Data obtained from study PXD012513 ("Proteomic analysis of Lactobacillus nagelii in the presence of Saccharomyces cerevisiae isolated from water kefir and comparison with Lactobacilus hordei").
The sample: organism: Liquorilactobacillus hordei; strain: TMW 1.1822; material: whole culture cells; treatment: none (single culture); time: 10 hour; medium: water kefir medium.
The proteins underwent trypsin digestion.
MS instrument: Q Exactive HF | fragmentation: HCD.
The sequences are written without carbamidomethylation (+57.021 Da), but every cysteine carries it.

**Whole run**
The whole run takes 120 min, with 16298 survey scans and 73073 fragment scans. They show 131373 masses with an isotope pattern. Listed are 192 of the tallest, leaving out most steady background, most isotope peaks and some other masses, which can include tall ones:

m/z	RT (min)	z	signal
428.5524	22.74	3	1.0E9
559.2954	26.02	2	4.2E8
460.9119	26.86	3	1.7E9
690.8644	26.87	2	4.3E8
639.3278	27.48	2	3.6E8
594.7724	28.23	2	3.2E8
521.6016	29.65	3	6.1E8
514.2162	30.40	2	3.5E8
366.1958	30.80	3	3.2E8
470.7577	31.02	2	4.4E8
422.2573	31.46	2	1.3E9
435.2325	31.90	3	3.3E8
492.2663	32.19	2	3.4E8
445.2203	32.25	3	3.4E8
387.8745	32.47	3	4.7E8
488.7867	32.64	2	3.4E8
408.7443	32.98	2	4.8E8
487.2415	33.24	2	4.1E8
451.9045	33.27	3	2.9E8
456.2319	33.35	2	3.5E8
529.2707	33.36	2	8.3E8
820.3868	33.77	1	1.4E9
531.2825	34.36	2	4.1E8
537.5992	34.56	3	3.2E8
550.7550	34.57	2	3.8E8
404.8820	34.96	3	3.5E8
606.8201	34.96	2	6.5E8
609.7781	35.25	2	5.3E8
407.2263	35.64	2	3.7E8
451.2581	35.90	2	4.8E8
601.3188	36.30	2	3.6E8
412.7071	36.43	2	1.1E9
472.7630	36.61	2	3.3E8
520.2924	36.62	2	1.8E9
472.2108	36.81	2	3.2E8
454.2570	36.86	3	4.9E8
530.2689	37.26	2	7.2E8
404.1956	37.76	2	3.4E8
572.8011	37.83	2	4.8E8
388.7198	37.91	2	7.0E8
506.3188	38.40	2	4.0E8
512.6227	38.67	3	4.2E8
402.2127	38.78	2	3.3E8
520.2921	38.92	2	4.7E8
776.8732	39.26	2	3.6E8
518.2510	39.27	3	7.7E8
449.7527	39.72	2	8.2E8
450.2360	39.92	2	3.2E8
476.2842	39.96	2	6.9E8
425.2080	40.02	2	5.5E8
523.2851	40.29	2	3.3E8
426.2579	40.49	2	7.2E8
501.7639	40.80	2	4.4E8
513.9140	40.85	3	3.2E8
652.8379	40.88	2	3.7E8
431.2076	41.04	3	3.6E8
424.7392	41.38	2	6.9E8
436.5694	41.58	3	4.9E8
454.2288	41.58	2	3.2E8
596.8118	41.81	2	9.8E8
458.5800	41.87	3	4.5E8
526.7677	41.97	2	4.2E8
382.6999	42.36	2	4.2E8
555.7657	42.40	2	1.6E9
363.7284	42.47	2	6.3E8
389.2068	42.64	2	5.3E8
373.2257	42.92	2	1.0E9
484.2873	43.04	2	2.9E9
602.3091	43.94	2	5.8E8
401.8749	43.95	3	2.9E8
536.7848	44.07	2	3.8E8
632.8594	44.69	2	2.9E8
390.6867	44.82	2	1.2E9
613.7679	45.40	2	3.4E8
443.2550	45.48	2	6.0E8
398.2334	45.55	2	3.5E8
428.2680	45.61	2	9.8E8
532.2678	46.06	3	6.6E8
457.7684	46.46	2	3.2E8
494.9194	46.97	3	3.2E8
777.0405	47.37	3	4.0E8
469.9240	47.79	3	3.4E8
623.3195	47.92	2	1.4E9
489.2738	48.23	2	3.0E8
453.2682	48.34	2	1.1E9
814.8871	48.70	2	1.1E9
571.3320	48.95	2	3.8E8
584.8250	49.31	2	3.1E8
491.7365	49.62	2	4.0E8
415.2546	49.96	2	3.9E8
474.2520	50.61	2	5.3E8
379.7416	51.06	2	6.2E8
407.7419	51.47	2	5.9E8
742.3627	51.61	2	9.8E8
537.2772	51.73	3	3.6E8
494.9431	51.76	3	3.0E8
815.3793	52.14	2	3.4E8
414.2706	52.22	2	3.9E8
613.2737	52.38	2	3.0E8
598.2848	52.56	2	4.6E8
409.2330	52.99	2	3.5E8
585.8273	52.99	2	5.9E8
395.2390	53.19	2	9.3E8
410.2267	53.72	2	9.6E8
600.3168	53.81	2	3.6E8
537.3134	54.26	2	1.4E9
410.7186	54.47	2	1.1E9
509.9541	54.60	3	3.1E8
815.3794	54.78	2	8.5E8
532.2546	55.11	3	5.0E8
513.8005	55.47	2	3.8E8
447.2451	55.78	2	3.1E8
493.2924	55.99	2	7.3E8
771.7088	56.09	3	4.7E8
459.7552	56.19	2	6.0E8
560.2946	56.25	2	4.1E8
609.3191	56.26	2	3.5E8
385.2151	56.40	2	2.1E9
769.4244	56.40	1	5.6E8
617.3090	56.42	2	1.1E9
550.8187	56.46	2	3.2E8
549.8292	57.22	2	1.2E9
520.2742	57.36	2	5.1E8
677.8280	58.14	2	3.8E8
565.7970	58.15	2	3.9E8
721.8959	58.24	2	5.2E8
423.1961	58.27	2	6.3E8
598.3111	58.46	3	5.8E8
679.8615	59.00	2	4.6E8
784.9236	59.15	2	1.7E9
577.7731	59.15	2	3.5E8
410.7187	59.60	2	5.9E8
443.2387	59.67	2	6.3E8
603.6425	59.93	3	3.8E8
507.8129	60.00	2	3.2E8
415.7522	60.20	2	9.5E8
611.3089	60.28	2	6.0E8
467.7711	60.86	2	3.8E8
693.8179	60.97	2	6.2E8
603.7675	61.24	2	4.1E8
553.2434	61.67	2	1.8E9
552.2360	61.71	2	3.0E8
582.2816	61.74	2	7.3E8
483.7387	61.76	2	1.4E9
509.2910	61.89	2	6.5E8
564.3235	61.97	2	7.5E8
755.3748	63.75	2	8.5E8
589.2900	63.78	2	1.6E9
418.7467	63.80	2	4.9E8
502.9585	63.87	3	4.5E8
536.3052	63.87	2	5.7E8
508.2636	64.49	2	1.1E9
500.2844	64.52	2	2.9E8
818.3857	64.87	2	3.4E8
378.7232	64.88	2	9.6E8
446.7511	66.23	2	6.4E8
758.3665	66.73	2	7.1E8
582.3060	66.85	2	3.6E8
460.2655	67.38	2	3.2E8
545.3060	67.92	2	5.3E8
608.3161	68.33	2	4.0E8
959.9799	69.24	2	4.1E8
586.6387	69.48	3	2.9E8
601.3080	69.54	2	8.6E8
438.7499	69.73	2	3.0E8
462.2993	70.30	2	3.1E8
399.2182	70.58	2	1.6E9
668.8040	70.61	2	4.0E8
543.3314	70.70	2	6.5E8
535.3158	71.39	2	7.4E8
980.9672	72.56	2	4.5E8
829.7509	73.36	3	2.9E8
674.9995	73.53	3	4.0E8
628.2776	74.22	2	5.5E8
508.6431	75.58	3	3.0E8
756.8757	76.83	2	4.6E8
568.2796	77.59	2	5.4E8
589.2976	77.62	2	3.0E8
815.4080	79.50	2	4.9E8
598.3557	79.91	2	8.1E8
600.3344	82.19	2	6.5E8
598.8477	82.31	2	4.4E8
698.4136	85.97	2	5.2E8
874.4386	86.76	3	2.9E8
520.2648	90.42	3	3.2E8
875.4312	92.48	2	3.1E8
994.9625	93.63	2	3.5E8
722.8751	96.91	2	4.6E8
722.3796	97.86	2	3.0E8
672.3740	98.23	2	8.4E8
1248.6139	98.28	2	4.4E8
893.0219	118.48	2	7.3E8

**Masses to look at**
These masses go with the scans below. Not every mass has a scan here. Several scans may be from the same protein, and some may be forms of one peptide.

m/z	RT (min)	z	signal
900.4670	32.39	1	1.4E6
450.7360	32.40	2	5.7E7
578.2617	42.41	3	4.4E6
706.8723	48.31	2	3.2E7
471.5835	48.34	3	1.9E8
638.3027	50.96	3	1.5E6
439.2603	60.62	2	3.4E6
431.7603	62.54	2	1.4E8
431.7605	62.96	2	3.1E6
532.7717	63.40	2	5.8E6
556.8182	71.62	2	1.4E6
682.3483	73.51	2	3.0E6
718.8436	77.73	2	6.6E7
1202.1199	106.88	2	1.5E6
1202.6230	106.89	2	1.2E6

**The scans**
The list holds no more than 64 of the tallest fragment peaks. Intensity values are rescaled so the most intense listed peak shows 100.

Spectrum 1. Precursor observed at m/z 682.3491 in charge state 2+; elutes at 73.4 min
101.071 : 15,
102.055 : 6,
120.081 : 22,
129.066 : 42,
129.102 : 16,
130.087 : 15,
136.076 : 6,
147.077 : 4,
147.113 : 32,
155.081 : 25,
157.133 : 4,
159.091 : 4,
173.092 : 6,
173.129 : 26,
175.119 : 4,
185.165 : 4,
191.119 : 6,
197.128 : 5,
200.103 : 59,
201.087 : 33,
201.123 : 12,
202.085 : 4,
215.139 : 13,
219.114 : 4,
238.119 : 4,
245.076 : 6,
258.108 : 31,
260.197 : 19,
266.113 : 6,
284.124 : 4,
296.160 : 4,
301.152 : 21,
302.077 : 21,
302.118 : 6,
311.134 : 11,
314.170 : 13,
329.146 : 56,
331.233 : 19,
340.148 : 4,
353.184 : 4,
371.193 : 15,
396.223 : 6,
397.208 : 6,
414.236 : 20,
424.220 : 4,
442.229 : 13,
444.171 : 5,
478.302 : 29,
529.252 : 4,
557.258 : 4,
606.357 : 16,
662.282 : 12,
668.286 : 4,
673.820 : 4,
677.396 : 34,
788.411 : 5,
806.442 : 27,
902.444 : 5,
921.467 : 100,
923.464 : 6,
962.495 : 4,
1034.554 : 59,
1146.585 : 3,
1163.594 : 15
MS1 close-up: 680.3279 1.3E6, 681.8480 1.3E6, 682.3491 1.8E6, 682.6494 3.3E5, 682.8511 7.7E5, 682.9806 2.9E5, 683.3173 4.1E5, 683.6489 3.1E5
Proposed sequence: AGAELDEAQFAIK as its M+1 isotope, probability 0.99
Protein: Ribosomal RNA small subunit methyltransferase G (rsmG, A0A3S6QWR7, Liquorilactobacillus hordei)
Fragment matches: 147.113 is y1, 260.197 is y2, 331.233 is y3, 478.302 is y4, 606.357 is y5, 677.396 is y6, 806.442 is y7, 921.467 is y8, 1034.554 is y9, 1163.594 is y10, 129.066 is b2, 200.103 is b3, 329.146 is b4, 442.229 is b5, 557.258 is b6, 129.102 is y1-H2O, 130.087 is y1-NH3, 311.134 is b4-H2O, 424.220 is b5-H2O, 668.286 is b7-H2O, 101.071 is a2, 301.152 is a4, 414.236 is a5, 173.092 is AE-CO internal, 191.119 is FA-CO internal, 201.087 is AE internal, 219.114 is FA internal, 245.076 is DE internal, 258.108 is GAE internal, 296.160 is AEL-H2O internal, 314.170 is AEL internal, 371.193 is GAEL internal, 444.171 is DEAQ internal, 102.055 is immonium E, 120.081 is immonium F

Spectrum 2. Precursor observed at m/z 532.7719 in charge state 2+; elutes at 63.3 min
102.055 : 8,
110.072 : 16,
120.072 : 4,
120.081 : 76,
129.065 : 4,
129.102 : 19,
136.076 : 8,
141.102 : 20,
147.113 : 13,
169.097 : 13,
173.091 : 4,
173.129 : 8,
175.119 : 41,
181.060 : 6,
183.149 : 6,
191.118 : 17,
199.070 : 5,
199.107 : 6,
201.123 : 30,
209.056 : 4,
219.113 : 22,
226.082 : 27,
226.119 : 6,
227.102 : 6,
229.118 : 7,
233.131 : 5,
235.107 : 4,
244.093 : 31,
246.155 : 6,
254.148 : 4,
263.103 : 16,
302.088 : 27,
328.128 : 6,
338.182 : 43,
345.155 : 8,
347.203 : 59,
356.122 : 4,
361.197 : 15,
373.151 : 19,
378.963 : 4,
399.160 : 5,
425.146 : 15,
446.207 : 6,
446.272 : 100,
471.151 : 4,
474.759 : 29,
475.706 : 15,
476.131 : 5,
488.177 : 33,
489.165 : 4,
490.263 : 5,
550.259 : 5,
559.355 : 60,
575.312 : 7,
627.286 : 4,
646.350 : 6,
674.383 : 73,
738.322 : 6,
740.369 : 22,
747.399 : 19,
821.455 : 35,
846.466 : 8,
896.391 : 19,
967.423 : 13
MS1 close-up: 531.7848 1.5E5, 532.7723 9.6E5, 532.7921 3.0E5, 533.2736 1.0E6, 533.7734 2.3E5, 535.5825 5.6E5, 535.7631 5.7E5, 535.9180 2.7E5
Proposed sequence: ENFDIVTAR, probability 0.99
Protein: Ribosomal RNA small subunit methyltransferase G (rsmG, A0A3S6QWR7, Liquorilactobacillus hordei)
Fragment matches: 175.119 is y1, 246.155 is y2, 347.203 is y3, 446.272 is y4, 559.355 is y5, 674.383 is y6, 821.455 is y7, 244.093 is b2, 226.082 is b2-H2O, 373.151 is b3-H2O, 488.177 is b4-H2O, 489.165 is b4-NH3, 102.055 is a1, 173.091 is TA internal, 173.129 is VT-CO internal, 201.123 is VT internal, 229.118 is DI internal, 235.107 is FD-CO internal, 263.103 is FD internal, 120.081 is immonium F
Likely interfering peptide: AFVTASELAR (2+), giving 219.113 is b2, 490.263 is b5, 575.312 is y5, 646.350 is y6, 747.399 is y7, 846.466 is y8

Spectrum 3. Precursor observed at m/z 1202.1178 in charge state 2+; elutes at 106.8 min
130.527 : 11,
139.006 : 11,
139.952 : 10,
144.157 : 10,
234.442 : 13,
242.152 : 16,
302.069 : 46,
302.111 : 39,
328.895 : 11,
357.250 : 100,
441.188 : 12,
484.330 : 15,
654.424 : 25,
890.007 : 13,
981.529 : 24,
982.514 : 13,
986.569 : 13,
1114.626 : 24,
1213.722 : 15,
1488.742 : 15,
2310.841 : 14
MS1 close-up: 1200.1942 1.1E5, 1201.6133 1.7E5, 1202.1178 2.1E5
Proposed sequence: LQEESLTLCDVGAGAGFPSIPLK as its M+1 isotope, probability 0.90
Protein: Ribosomal RNA small subunit methyltransferase G (rsmG, A0A3S6QWR7, Liquorilactobacillus hordei)
Fragment matches: 357.250 is y3, 654.424 is y6, 986.569 is y10, 1114.626 is y12, 1488.742 is y15, 242.152 is b2

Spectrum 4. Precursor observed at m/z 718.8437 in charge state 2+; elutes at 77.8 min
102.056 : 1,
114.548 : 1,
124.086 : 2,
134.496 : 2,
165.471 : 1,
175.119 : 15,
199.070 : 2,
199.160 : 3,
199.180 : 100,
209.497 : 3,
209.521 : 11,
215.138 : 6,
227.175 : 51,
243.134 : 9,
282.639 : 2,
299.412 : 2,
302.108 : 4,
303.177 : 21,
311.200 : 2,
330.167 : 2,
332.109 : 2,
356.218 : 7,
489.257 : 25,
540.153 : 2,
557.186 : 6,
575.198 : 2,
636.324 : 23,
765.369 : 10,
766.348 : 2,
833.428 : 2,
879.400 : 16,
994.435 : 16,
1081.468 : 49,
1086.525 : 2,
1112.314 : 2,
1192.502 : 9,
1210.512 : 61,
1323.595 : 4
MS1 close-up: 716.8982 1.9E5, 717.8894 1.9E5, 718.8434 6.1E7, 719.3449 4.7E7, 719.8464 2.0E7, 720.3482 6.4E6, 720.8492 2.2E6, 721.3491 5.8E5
Proposed sequence: LLESDNEFWQR, probability 0.99
Protein: MarR family transcriptional regulator (BSQ49_01855, A0A3S6QM88, Liquorilactobacillus hordei)
Fragment matches: 175.119 is y1, 303.177 is y2, 489.257 is y3, 636.324 is y4, 765.369 is y5, 994.435 is y7, 1081.468 is y8, 1210.512 is y9, 1323.595 is y10, 227.175 is b2, 356.218 is b3, 1192.502 is y9-H2O, 199.180 is a2, 215.138 is LE-CO internal, 243.134 is LE internal, 330.167 is LES internal, 332.109 is ESD internal, 102.056 is immonium E

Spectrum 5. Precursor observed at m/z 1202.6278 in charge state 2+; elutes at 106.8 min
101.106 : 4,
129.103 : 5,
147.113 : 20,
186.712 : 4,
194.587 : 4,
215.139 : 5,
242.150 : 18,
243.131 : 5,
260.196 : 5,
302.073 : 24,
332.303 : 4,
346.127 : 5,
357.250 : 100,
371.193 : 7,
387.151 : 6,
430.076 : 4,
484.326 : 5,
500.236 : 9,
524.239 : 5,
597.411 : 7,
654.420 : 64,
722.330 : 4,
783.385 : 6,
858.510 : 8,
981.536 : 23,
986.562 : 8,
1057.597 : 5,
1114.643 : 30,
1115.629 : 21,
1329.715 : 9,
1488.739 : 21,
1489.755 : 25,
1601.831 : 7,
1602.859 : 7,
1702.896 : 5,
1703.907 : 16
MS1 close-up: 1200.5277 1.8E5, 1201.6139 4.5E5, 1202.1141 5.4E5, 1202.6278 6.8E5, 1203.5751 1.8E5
Proposed sequence: LQEESLTLCDVGAGAGFPSIPLK as its M+2 isotope, probability 0.90
Protein: Ribosomal RNA small subunit methyltransferase G (rsmG, A0A3S6QWR7, Liquorilactobacillus hordei)
Fragment matches: 147.113 is y1, 260.196 is y2, 357.250 is y3, 654.420 is y6, 858.510 is y8, 986.562 is y10, 1057.597 is y11, 1488.739 is y15, 1601.831 is y16, 1702.896 is y17, 242.150 is b2, 371.193 is b3, 500.236 is b4, 129.103 is y1-H2O, 783.385 is b7-H2O, 215.139 is LT internal, 346.127 is EES internal, 387.151 is QEE internal, 101.106 is immonium K, 1489.755 is y15 isotope, 1703.907 is y17 isotope

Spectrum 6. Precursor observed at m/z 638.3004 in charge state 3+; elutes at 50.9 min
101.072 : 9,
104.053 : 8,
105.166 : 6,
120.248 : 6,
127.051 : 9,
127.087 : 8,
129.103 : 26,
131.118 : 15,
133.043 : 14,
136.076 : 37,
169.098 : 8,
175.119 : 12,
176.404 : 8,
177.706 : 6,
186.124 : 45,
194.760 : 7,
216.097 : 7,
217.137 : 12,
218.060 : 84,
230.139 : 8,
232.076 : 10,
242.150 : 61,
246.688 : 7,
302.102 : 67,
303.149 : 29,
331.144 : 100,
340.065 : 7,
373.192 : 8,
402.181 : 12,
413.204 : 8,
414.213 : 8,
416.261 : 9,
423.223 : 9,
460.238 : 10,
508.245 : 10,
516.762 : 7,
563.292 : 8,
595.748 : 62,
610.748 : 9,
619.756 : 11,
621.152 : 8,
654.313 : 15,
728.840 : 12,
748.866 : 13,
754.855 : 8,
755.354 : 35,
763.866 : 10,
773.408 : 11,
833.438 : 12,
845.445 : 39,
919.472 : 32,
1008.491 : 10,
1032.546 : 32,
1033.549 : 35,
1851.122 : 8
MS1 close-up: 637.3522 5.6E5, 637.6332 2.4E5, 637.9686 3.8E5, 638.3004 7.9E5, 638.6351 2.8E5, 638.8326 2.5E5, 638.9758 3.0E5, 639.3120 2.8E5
Proposed sequence: no peptide assigned

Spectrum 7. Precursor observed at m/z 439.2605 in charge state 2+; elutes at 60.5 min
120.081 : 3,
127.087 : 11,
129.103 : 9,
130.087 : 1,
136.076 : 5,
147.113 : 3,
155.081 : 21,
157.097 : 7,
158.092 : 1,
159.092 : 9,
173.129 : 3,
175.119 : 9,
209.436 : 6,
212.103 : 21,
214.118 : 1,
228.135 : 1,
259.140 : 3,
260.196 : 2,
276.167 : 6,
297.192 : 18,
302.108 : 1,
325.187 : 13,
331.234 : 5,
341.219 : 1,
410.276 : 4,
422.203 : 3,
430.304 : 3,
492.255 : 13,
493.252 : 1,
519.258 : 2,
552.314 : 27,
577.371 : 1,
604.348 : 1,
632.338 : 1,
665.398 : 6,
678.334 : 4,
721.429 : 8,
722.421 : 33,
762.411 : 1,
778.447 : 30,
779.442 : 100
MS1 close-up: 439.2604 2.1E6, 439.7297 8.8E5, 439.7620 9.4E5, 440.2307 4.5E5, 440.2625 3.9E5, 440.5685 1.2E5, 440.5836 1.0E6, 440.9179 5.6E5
Proposed sequence: VGGSFVALK, probability 0.99
Protein: Ribosomal RNA small subunit methyltransferase G (rsmG, A0A3S6QWR7, Liquorilactobacillus hordei)
Fragment matches: 147.113 is y1, 260.196 is y2, 331.234 is y3, 430.304 is y4, 577.371 is y5, 721.429 is y7, 778.447 is y8, 157.097 is b2, 214.118 is b3, 130.087 is y1-NH3, 129.103 is a2, 120.081 is immonium F

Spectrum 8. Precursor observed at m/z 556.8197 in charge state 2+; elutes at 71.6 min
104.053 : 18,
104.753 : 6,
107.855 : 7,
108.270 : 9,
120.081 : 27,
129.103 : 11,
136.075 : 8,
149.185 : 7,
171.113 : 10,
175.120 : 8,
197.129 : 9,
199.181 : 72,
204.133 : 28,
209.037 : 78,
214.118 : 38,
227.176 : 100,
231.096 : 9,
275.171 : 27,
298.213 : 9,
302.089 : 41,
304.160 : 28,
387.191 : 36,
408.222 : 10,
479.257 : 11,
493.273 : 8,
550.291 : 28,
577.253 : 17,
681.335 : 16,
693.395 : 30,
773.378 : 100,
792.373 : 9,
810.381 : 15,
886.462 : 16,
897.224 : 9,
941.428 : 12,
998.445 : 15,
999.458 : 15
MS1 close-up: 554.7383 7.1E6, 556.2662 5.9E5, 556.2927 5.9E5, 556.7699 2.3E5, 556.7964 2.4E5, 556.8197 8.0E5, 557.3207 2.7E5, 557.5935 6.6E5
Proposed sequence: LILPVTGDER, probability 0.99
Protein: Ribosomal RNA small subunit methyltransferase G (rsmG, A0A3S6QWR7, Liquorilactobacillus hordei)
Fragment matches: 175.120 is y1, 304.160 is y2, 577.253 is y5, 773.378 is y7, 387.191 is y7²⁺, 886.462 is y8, 227.176 is b2, 199.181 is a2, 197.129 is PV internal

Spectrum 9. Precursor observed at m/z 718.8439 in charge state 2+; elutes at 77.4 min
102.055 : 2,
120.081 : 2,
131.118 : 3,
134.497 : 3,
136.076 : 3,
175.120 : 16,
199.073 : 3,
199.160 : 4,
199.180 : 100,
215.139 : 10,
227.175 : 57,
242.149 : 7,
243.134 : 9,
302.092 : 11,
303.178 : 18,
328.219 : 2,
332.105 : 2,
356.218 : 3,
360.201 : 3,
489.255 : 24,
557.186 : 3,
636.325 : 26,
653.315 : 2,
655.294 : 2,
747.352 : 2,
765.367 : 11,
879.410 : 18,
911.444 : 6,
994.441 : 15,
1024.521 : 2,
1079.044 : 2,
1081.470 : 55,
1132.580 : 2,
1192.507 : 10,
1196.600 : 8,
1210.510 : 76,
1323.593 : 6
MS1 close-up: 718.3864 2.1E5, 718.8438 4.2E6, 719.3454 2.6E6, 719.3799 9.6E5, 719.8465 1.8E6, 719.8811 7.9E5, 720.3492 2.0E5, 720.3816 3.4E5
The same precursor as scan 4 and at about the same time. Shared peaks include that scan's y2, y3, y4, y5, y7, y8, y9 and y10.
Proposed sequence: LLESDNEFWQR, probability 0.99
Protein: MarR family transcriptional regulator (BSQ49_01855, A0A3S6QM88, Liquorilactobacillus hordei)
Fragment matches: 175.120 is y1, 303.178 is y2, 489.255 is y3, 636.325 is y4, 765.367 is y5, 879.410 is y6, 994.441 is y7, 1081.470 is y8, 1210.510 is y9, 1323.593 is y10, 227.175 is b2, 356.218 is b3, 747.352 is y5-H2O, 1192.507 is y9-H2O, 655.294 is b6-NH3, 199.180 is a2, 328.219 is a3, 215.139 is LE-CO internal, 243.134 is LE internal, 102.055 is immonium E, 120.081 is immonium F

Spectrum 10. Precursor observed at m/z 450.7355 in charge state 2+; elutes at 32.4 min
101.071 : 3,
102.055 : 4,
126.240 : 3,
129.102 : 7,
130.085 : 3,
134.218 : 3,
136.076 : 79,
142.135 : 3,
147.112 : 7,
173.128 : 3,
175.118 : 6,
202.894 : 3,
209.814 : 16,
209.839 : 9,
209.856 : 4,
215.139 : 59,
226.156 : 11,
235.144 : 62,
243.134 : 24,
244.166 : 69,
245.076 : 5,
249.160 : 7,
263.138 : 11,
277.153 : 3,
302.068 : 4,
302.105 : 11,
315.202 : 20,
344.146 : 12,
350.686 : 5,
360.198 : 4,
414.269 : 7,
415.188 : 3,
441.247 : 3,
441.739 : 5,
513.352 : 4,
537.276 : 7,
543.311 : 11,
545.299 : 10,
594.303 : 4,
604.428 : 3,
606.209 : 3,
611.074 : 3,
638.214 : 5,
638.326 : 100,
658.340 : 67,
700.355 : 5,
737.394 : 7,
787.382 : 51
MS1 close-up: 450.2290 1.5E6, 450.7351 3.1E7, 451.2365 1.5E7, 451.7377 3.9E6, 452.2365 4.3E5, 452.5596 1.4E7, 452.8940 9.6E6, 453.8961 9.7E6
Proposed sequence: LEDEVAPK, probability 0.99
Protein: MarR family transcriptional regulator (BSQ49_01855, A0A3S6QM88, Liquorilactobacillus hordei)
Fragment matches: 147.112 is y1, 244.166 is y2, 315.202 is y3, 414.269 is y4, 543.311 is y5, 658.340 is y6, 787.382 is y7, 243.134 is b2, 129.102 is y1-H2O, 130.085 is y1-NH3, 226.156 is y2-H2O, 215.139 is a2, 245.076 is ED internal, 344.146 is DEV internal, 102.055 is immonium E

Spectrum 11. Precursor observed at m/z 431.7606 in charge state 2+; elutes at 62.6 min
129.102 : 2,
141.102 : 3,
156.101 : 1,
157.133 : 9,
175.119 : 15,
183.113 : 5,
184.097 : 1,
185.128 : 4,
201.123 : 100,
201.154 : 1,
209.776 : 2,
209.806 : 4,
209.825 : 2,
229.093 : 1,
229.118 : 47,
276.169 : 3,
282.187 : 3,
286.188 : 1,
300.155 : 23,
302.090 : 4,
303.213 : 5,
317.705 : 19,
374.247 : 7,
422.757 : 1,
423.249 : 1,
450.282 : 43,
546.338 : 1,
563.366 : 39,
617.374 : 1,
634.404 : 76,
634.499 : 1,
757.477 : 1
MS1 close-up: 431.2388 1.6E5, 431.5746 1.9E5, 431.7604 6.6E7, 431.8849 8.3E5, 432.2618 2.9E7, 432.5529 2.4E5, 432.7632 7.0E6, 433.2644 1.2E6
Proposed sequence: DLAIFKR, probability 0.99
Protein: MarR family transcriptional regulator (BSQ49_01855, A0A3S6QM88, Liquorilactobacillus hordei)
Fragment matches: 175.119 is y1, 303.213 is y2, 450.282 is y3, 563.366 is y4, 282.187 is y4²⁺, 634.404 is y5, 317.705 is y5²⁺, 374.247 is y6²⁺, 229.118 is b2, 300.155 is b3, 286.188 is y2-NH3, 546.338 is y4-NH3, 617.374 is y5-NH3, 201.123 is a2, 422.757 is precursor-H2O²⁺, 423.249 is precursor-NH3²⁺, 157.133 is LA-CO internal, 185.128 is LA internal, 276.169 is FK internal

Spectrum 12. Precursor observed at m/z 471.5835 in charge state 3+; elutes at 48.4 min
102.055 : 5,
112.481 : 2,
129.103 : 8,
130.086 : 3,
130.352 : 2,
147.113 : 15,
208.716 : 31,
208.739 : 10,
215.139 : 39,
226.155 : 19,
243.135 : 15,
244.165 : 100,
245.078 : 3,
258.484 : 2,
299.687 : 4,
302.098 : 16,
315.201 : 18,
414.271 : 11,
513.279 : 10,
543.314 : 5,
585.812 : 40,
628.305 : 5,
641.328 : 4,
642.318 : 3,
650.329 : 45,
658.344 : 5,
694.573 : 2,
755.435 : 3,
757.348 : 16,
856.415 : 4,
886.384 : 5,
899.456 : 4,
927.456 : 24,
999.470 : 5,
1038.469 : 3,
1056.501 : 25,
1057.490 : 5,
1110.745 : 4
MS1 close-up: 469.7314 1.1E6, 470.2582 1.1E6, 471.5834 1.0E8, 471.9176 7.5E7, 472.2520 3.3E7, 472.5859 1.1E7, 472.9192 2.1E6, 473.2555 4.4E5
Relative to scan 10, this peptide measures about 512.27 Da heavier. Shared peaks include scan 10's b2, y1, y2, y3, y4, y5 and y6.
Proposed sequence: LENRLEDEVAPK, probability 0.99
Protein: MarR family transcriptional regulator (BSQ49_01855, A0A3S6QM88, Liquorilactobacillus hordei)
Fragment matches: 147.113 is y1, 244.165 is y2, 315.201 is y3, 414.271 is y4, 543.314 is y5, 658.344 is y6, 585.812 is y10²⁺, 650.329 is y11²⁺, 243.135 is b2, 513.279 is b4, 999.470 is b8, 129.103 is y1-H2O, 130.086 is y1-NH3, 226.155 is y2-H2O, 641.328 is y11-H2O²⁺, 215.139 is a2, 245.078 is ED internal, 102.055 is immonium E

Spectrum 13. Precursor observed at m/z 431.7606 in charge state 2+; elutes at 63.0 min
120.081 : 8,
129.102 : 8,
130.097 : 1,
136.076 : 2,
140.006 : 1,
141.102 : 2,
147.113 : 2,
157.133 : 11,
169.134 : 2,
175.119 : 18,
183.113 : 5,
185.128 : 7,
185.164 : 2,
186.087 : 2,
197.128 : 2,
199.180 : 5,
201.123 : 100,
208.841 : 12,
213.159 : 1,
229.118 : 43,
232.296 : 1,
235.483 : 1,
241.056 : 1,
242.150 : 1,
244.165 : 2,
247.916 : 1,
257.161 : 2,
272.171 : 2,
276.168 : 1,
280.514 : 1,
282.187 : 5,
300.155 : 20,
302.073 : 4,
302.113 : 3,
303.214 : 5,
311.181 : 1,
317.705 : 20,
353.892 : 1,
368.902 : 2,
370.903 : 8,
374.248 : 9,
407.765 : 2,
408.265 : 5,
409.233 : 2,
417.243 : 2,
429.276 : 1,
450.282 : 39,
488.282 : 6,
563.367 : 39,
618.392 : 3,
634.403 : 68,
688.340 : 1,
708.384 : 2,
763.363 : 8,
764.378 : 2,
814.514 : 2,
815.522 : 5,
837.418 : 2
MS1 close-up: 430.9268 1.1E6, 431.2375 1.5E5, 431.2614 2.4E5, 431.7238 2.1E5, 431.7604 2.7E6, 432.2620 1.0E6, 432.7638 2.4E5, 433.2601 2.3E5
The same precursor as scan 11 and at about the same time. Recurring here: that scan's y1, y2, y3, y4, y4²⁺, y5, y5²⁺ and y6²⁺.
Proposed sequence: DLAIFKR, probability 0.99
Protein: MarR family transcriptional regulator (BSQ49_01855, A0A3S6QM88, Liquorilactobacillus hordei)
Fragment matches: 175.119 is y1, 303.214 is y2, 450.282 is y3, 563.367 is y4, 282.187 is y4²⁺, 634.403 is y5, 317.705 is y5²⁺, 374.248 is y6²⁺, 229.118 is b2, 300.155 is b3, 201.123 is a2, 157.133 is LA-CO internal, 185.128 is LA internal, 276.168 is FK internal, 120.081 is immonium F

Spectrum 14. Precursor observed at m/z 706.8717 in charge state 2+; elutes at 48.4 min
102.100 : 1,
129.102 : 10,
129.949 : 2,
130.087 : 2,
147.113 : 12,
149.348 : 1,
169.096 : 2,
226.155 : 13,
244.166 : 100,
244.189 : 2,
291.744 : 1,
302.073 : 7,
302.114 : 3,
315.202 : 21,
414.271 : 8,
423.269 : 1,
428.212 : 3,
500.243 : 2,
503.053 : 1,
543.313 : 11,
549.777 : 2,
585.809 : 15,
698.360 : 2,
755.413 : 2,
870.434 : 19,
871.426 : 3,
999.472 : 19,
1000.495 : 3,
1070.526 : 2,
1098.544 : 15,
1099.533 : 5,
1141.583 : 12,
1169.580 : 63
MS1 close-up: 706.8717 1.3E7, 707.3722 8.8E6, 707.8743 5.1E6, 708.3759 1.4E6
Same neutral mass as scan 12, at another charge and at about the same time. Shared peaks include scan 12's b8, y1, y2, y3, y4, y5 and y10²⁺.
Proposed sequence: LENRLEDEVAPK, probability 0.99
Protein: MarR family transcriptional regulator (BSQ49_01855, A0A3S6QM88, Liquorilactobacillus hordei)
Fragment matches: 147.113 is y1, 244.166 is y2, 315.202 is y3, 414.271 is y4, 543.313 is y5, 585.809 is y10²⁺, 755.413 is b6, 870.434 is b7, 999.472 is b8, 500.243 is b8²⁺, 1098.544 is b9, 549.777 is b9²⁺, 1169.580 is b10, 129.102 is y1-H2O, 130.087 is y1-NH3, 226.155 is y2-H2O, 1141.583 is a10, 698.360 is precursor-NH3²⁺, 169.096 is AP internal

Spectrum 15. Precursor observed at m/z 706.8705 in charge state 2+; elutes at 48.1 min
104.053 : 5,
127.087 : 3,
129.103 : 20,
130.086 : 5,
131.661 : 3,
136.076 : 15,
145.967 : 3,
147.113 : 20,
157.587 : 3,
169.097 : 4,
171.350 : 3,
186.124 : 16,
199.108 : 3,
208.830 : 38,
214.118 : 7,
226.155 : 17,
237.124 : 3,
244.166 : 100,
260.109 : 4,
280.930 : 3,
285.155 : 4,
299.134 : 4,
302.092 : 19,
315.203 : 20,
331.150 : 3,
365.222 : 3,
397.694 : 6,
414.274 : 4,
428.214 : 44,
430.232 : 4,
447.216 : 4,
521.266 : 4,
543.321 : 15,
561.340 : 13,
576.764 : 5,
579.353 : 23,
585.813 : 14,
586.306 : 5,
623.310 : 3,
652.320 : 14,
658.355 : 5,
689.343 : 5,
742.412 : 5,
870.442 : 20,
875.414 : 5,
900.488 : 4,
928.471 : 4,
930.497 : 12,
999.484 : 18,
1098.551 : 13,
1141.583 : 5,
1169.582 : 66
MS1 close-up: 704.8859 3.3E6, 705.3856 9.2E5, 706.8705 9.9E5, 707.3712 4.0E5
The same neutral mass as scan 12, in a different charge state and at about the same time. Recurring here: that scan's b8, y1, y2, y3, y4, y5, y6 and y10²⁺.
Proposed sequence: LENRLEDEVAPK, probability 0.99
Protein: MarR family transcriptional regulator (BSQ49_01855, A0A3S6QM88, Liquorilactobacillus hordei)
Fragment matches: 147.113 is y1, 244.166 is y2, 315.203 is y3, 414.274 is y4, 543.321 is y5, 658.355 is y6, 900.488 is y8, 585.813 is y10²⁺, 870.442 is b7, 999.484 is b8, 1098.551 is b9, 1169.582 is b10, 129.103 is y1-H2O, 130.086 is y1-NH3, 226.155 is y2-H2O, 169.097 is AP internal

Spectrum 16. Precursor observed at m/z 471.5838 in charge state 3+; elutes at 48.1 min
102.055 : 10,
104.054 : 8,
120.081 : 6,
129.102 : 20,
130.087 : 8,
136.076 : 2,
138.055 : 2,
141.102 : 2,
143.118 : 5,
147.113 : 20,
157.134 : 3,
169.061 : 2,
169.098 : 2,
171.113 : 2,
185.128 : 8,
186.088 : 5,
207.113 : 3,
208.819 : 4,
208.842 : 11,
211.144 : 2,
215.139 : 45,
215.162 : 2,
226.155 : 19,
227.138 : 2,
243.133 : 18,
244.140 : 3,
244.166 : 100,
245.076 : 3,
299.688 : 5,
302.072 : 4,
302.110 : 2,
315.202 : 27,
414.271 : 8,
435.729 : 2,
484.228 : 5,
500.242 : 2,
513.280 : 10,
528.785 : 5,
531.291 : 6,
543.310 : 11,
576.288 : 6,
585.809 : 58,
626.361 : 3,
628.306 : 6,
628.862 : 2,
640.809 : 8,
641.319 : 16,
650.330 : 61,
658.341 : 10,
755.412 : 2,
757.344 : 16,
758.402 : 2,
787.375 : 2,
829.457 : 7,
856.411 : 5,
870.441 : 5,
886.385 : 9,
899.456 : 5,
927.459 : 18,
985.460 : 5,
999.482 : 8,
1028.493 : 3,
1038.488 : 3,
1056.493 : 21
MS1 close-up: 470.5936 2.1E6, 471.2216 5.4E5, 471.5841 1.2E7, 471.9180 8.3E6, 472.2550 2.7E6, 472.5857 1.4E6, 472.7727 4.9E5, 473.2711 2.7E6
The same neutral mass as scan 14, at another charge and at about the same time. Recurring here: scan 14's b8, b8²⁺, y1, y2, y3, y4, y5 and y10²⁺.
Proposed sequence: LENRLEDEVAPK, probability 0.99
Protein: MarR family transcriptional regulator (BSQ49_01855, A0A3S6QM88, Liquorilactobacillus hordei)
Fragment matches: 147.113 is y1, 244.166 is y2, 315.202 is y3, 414.271 is y4, 543.310 is y5, 658.341 is y6, 787.375 is y7, 528.785 is y9²⁺, 585.809 is y10²⁺, 650.330 is y11²⁺, 243.133 is b2, 513.280 is b4, 626.361 is b5, 755.412 is b6, 870.441 is b7, 999.482 is b8, 500.242 is b8²⁺, 129.102 is y1-H2O, 130.087 is y1-NH3, 226.155 is y2-H2O, 227.138 is y2-NH3, 641.319 is y6-NH3, 576.288 is b10-H2O²⁺, 215.139 is a2, 141.102 is AP-CO internal, 143.118 is VA-CO internal, 169.098 is AP internal, 171.113 is VA internal, 245.076 is ED internal, 102.055 is immonium E

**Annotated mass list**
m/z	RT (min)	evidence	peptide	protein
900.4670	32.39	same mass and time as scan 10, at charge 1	LEDEVAPK	MarR family transcriptional regulator (A0A3S6QM88)
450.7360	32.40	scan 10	LEDEVAPK	MarR family transcriptional regulator (A0A3S6QM88)
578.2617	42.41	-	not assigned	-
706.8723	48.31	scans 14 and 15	LENRLEDEVAPK	MarR family transcriptional regulator (A0A3S6QM88)
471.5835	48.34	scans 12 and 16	LENRLEDEVAPK	MarR family transcriptional regulator (A0A3S6QM88)
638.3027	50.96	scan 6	not assigned	-
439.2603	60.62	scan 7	VGGSFVALK	rsmG
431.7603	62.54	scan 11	DLAIFKR	MarR family transcriptional regulator (A0A3S6QM88)
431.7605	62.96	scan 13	DLAIFKR	MarR family transcriptional regulator (A0A3S6QM88)
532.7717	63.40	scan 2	ENFDIVTAR	rsmG
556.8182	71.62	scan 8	LILPVTGDER	rsmG
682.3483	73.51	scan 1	AGAELDEAQFAIK as its M+1 isotope	rsmG
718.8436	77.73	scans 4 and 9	LLESDNEFWQR	MarR family transcriptional regulator (A0A3S6QM88)
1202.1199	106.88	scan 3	LQEESLTLCDVGAGAGFPSIPLK as its M+1 isotope	rsmG
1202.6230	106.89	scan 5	LQEESLTLCDVGAGAGFPSIPLK as its M+2 isotope	rsmG

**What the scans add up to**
- Scans 1, 2, 3, 5, 7 and 8: 5 peptides of Ribosomal RNA small subunit methyltransferase G (rsmG, A0A3S6QWR7, Liquorilactobacillus hordei). These scans cover residues 68-90, 142-150, 168-176, 180-192 and 204-213 of its 242 residues.
- Scans 4, 9, 10, 11, 12, 13, 14, 15 and 16: 4 peptides of MarR family transcriptional regulator (BSQ49_01855, A0A3S6QM88, Liquorilactobacillus hordei). These scans cover residues 99-128 of its 145 residues.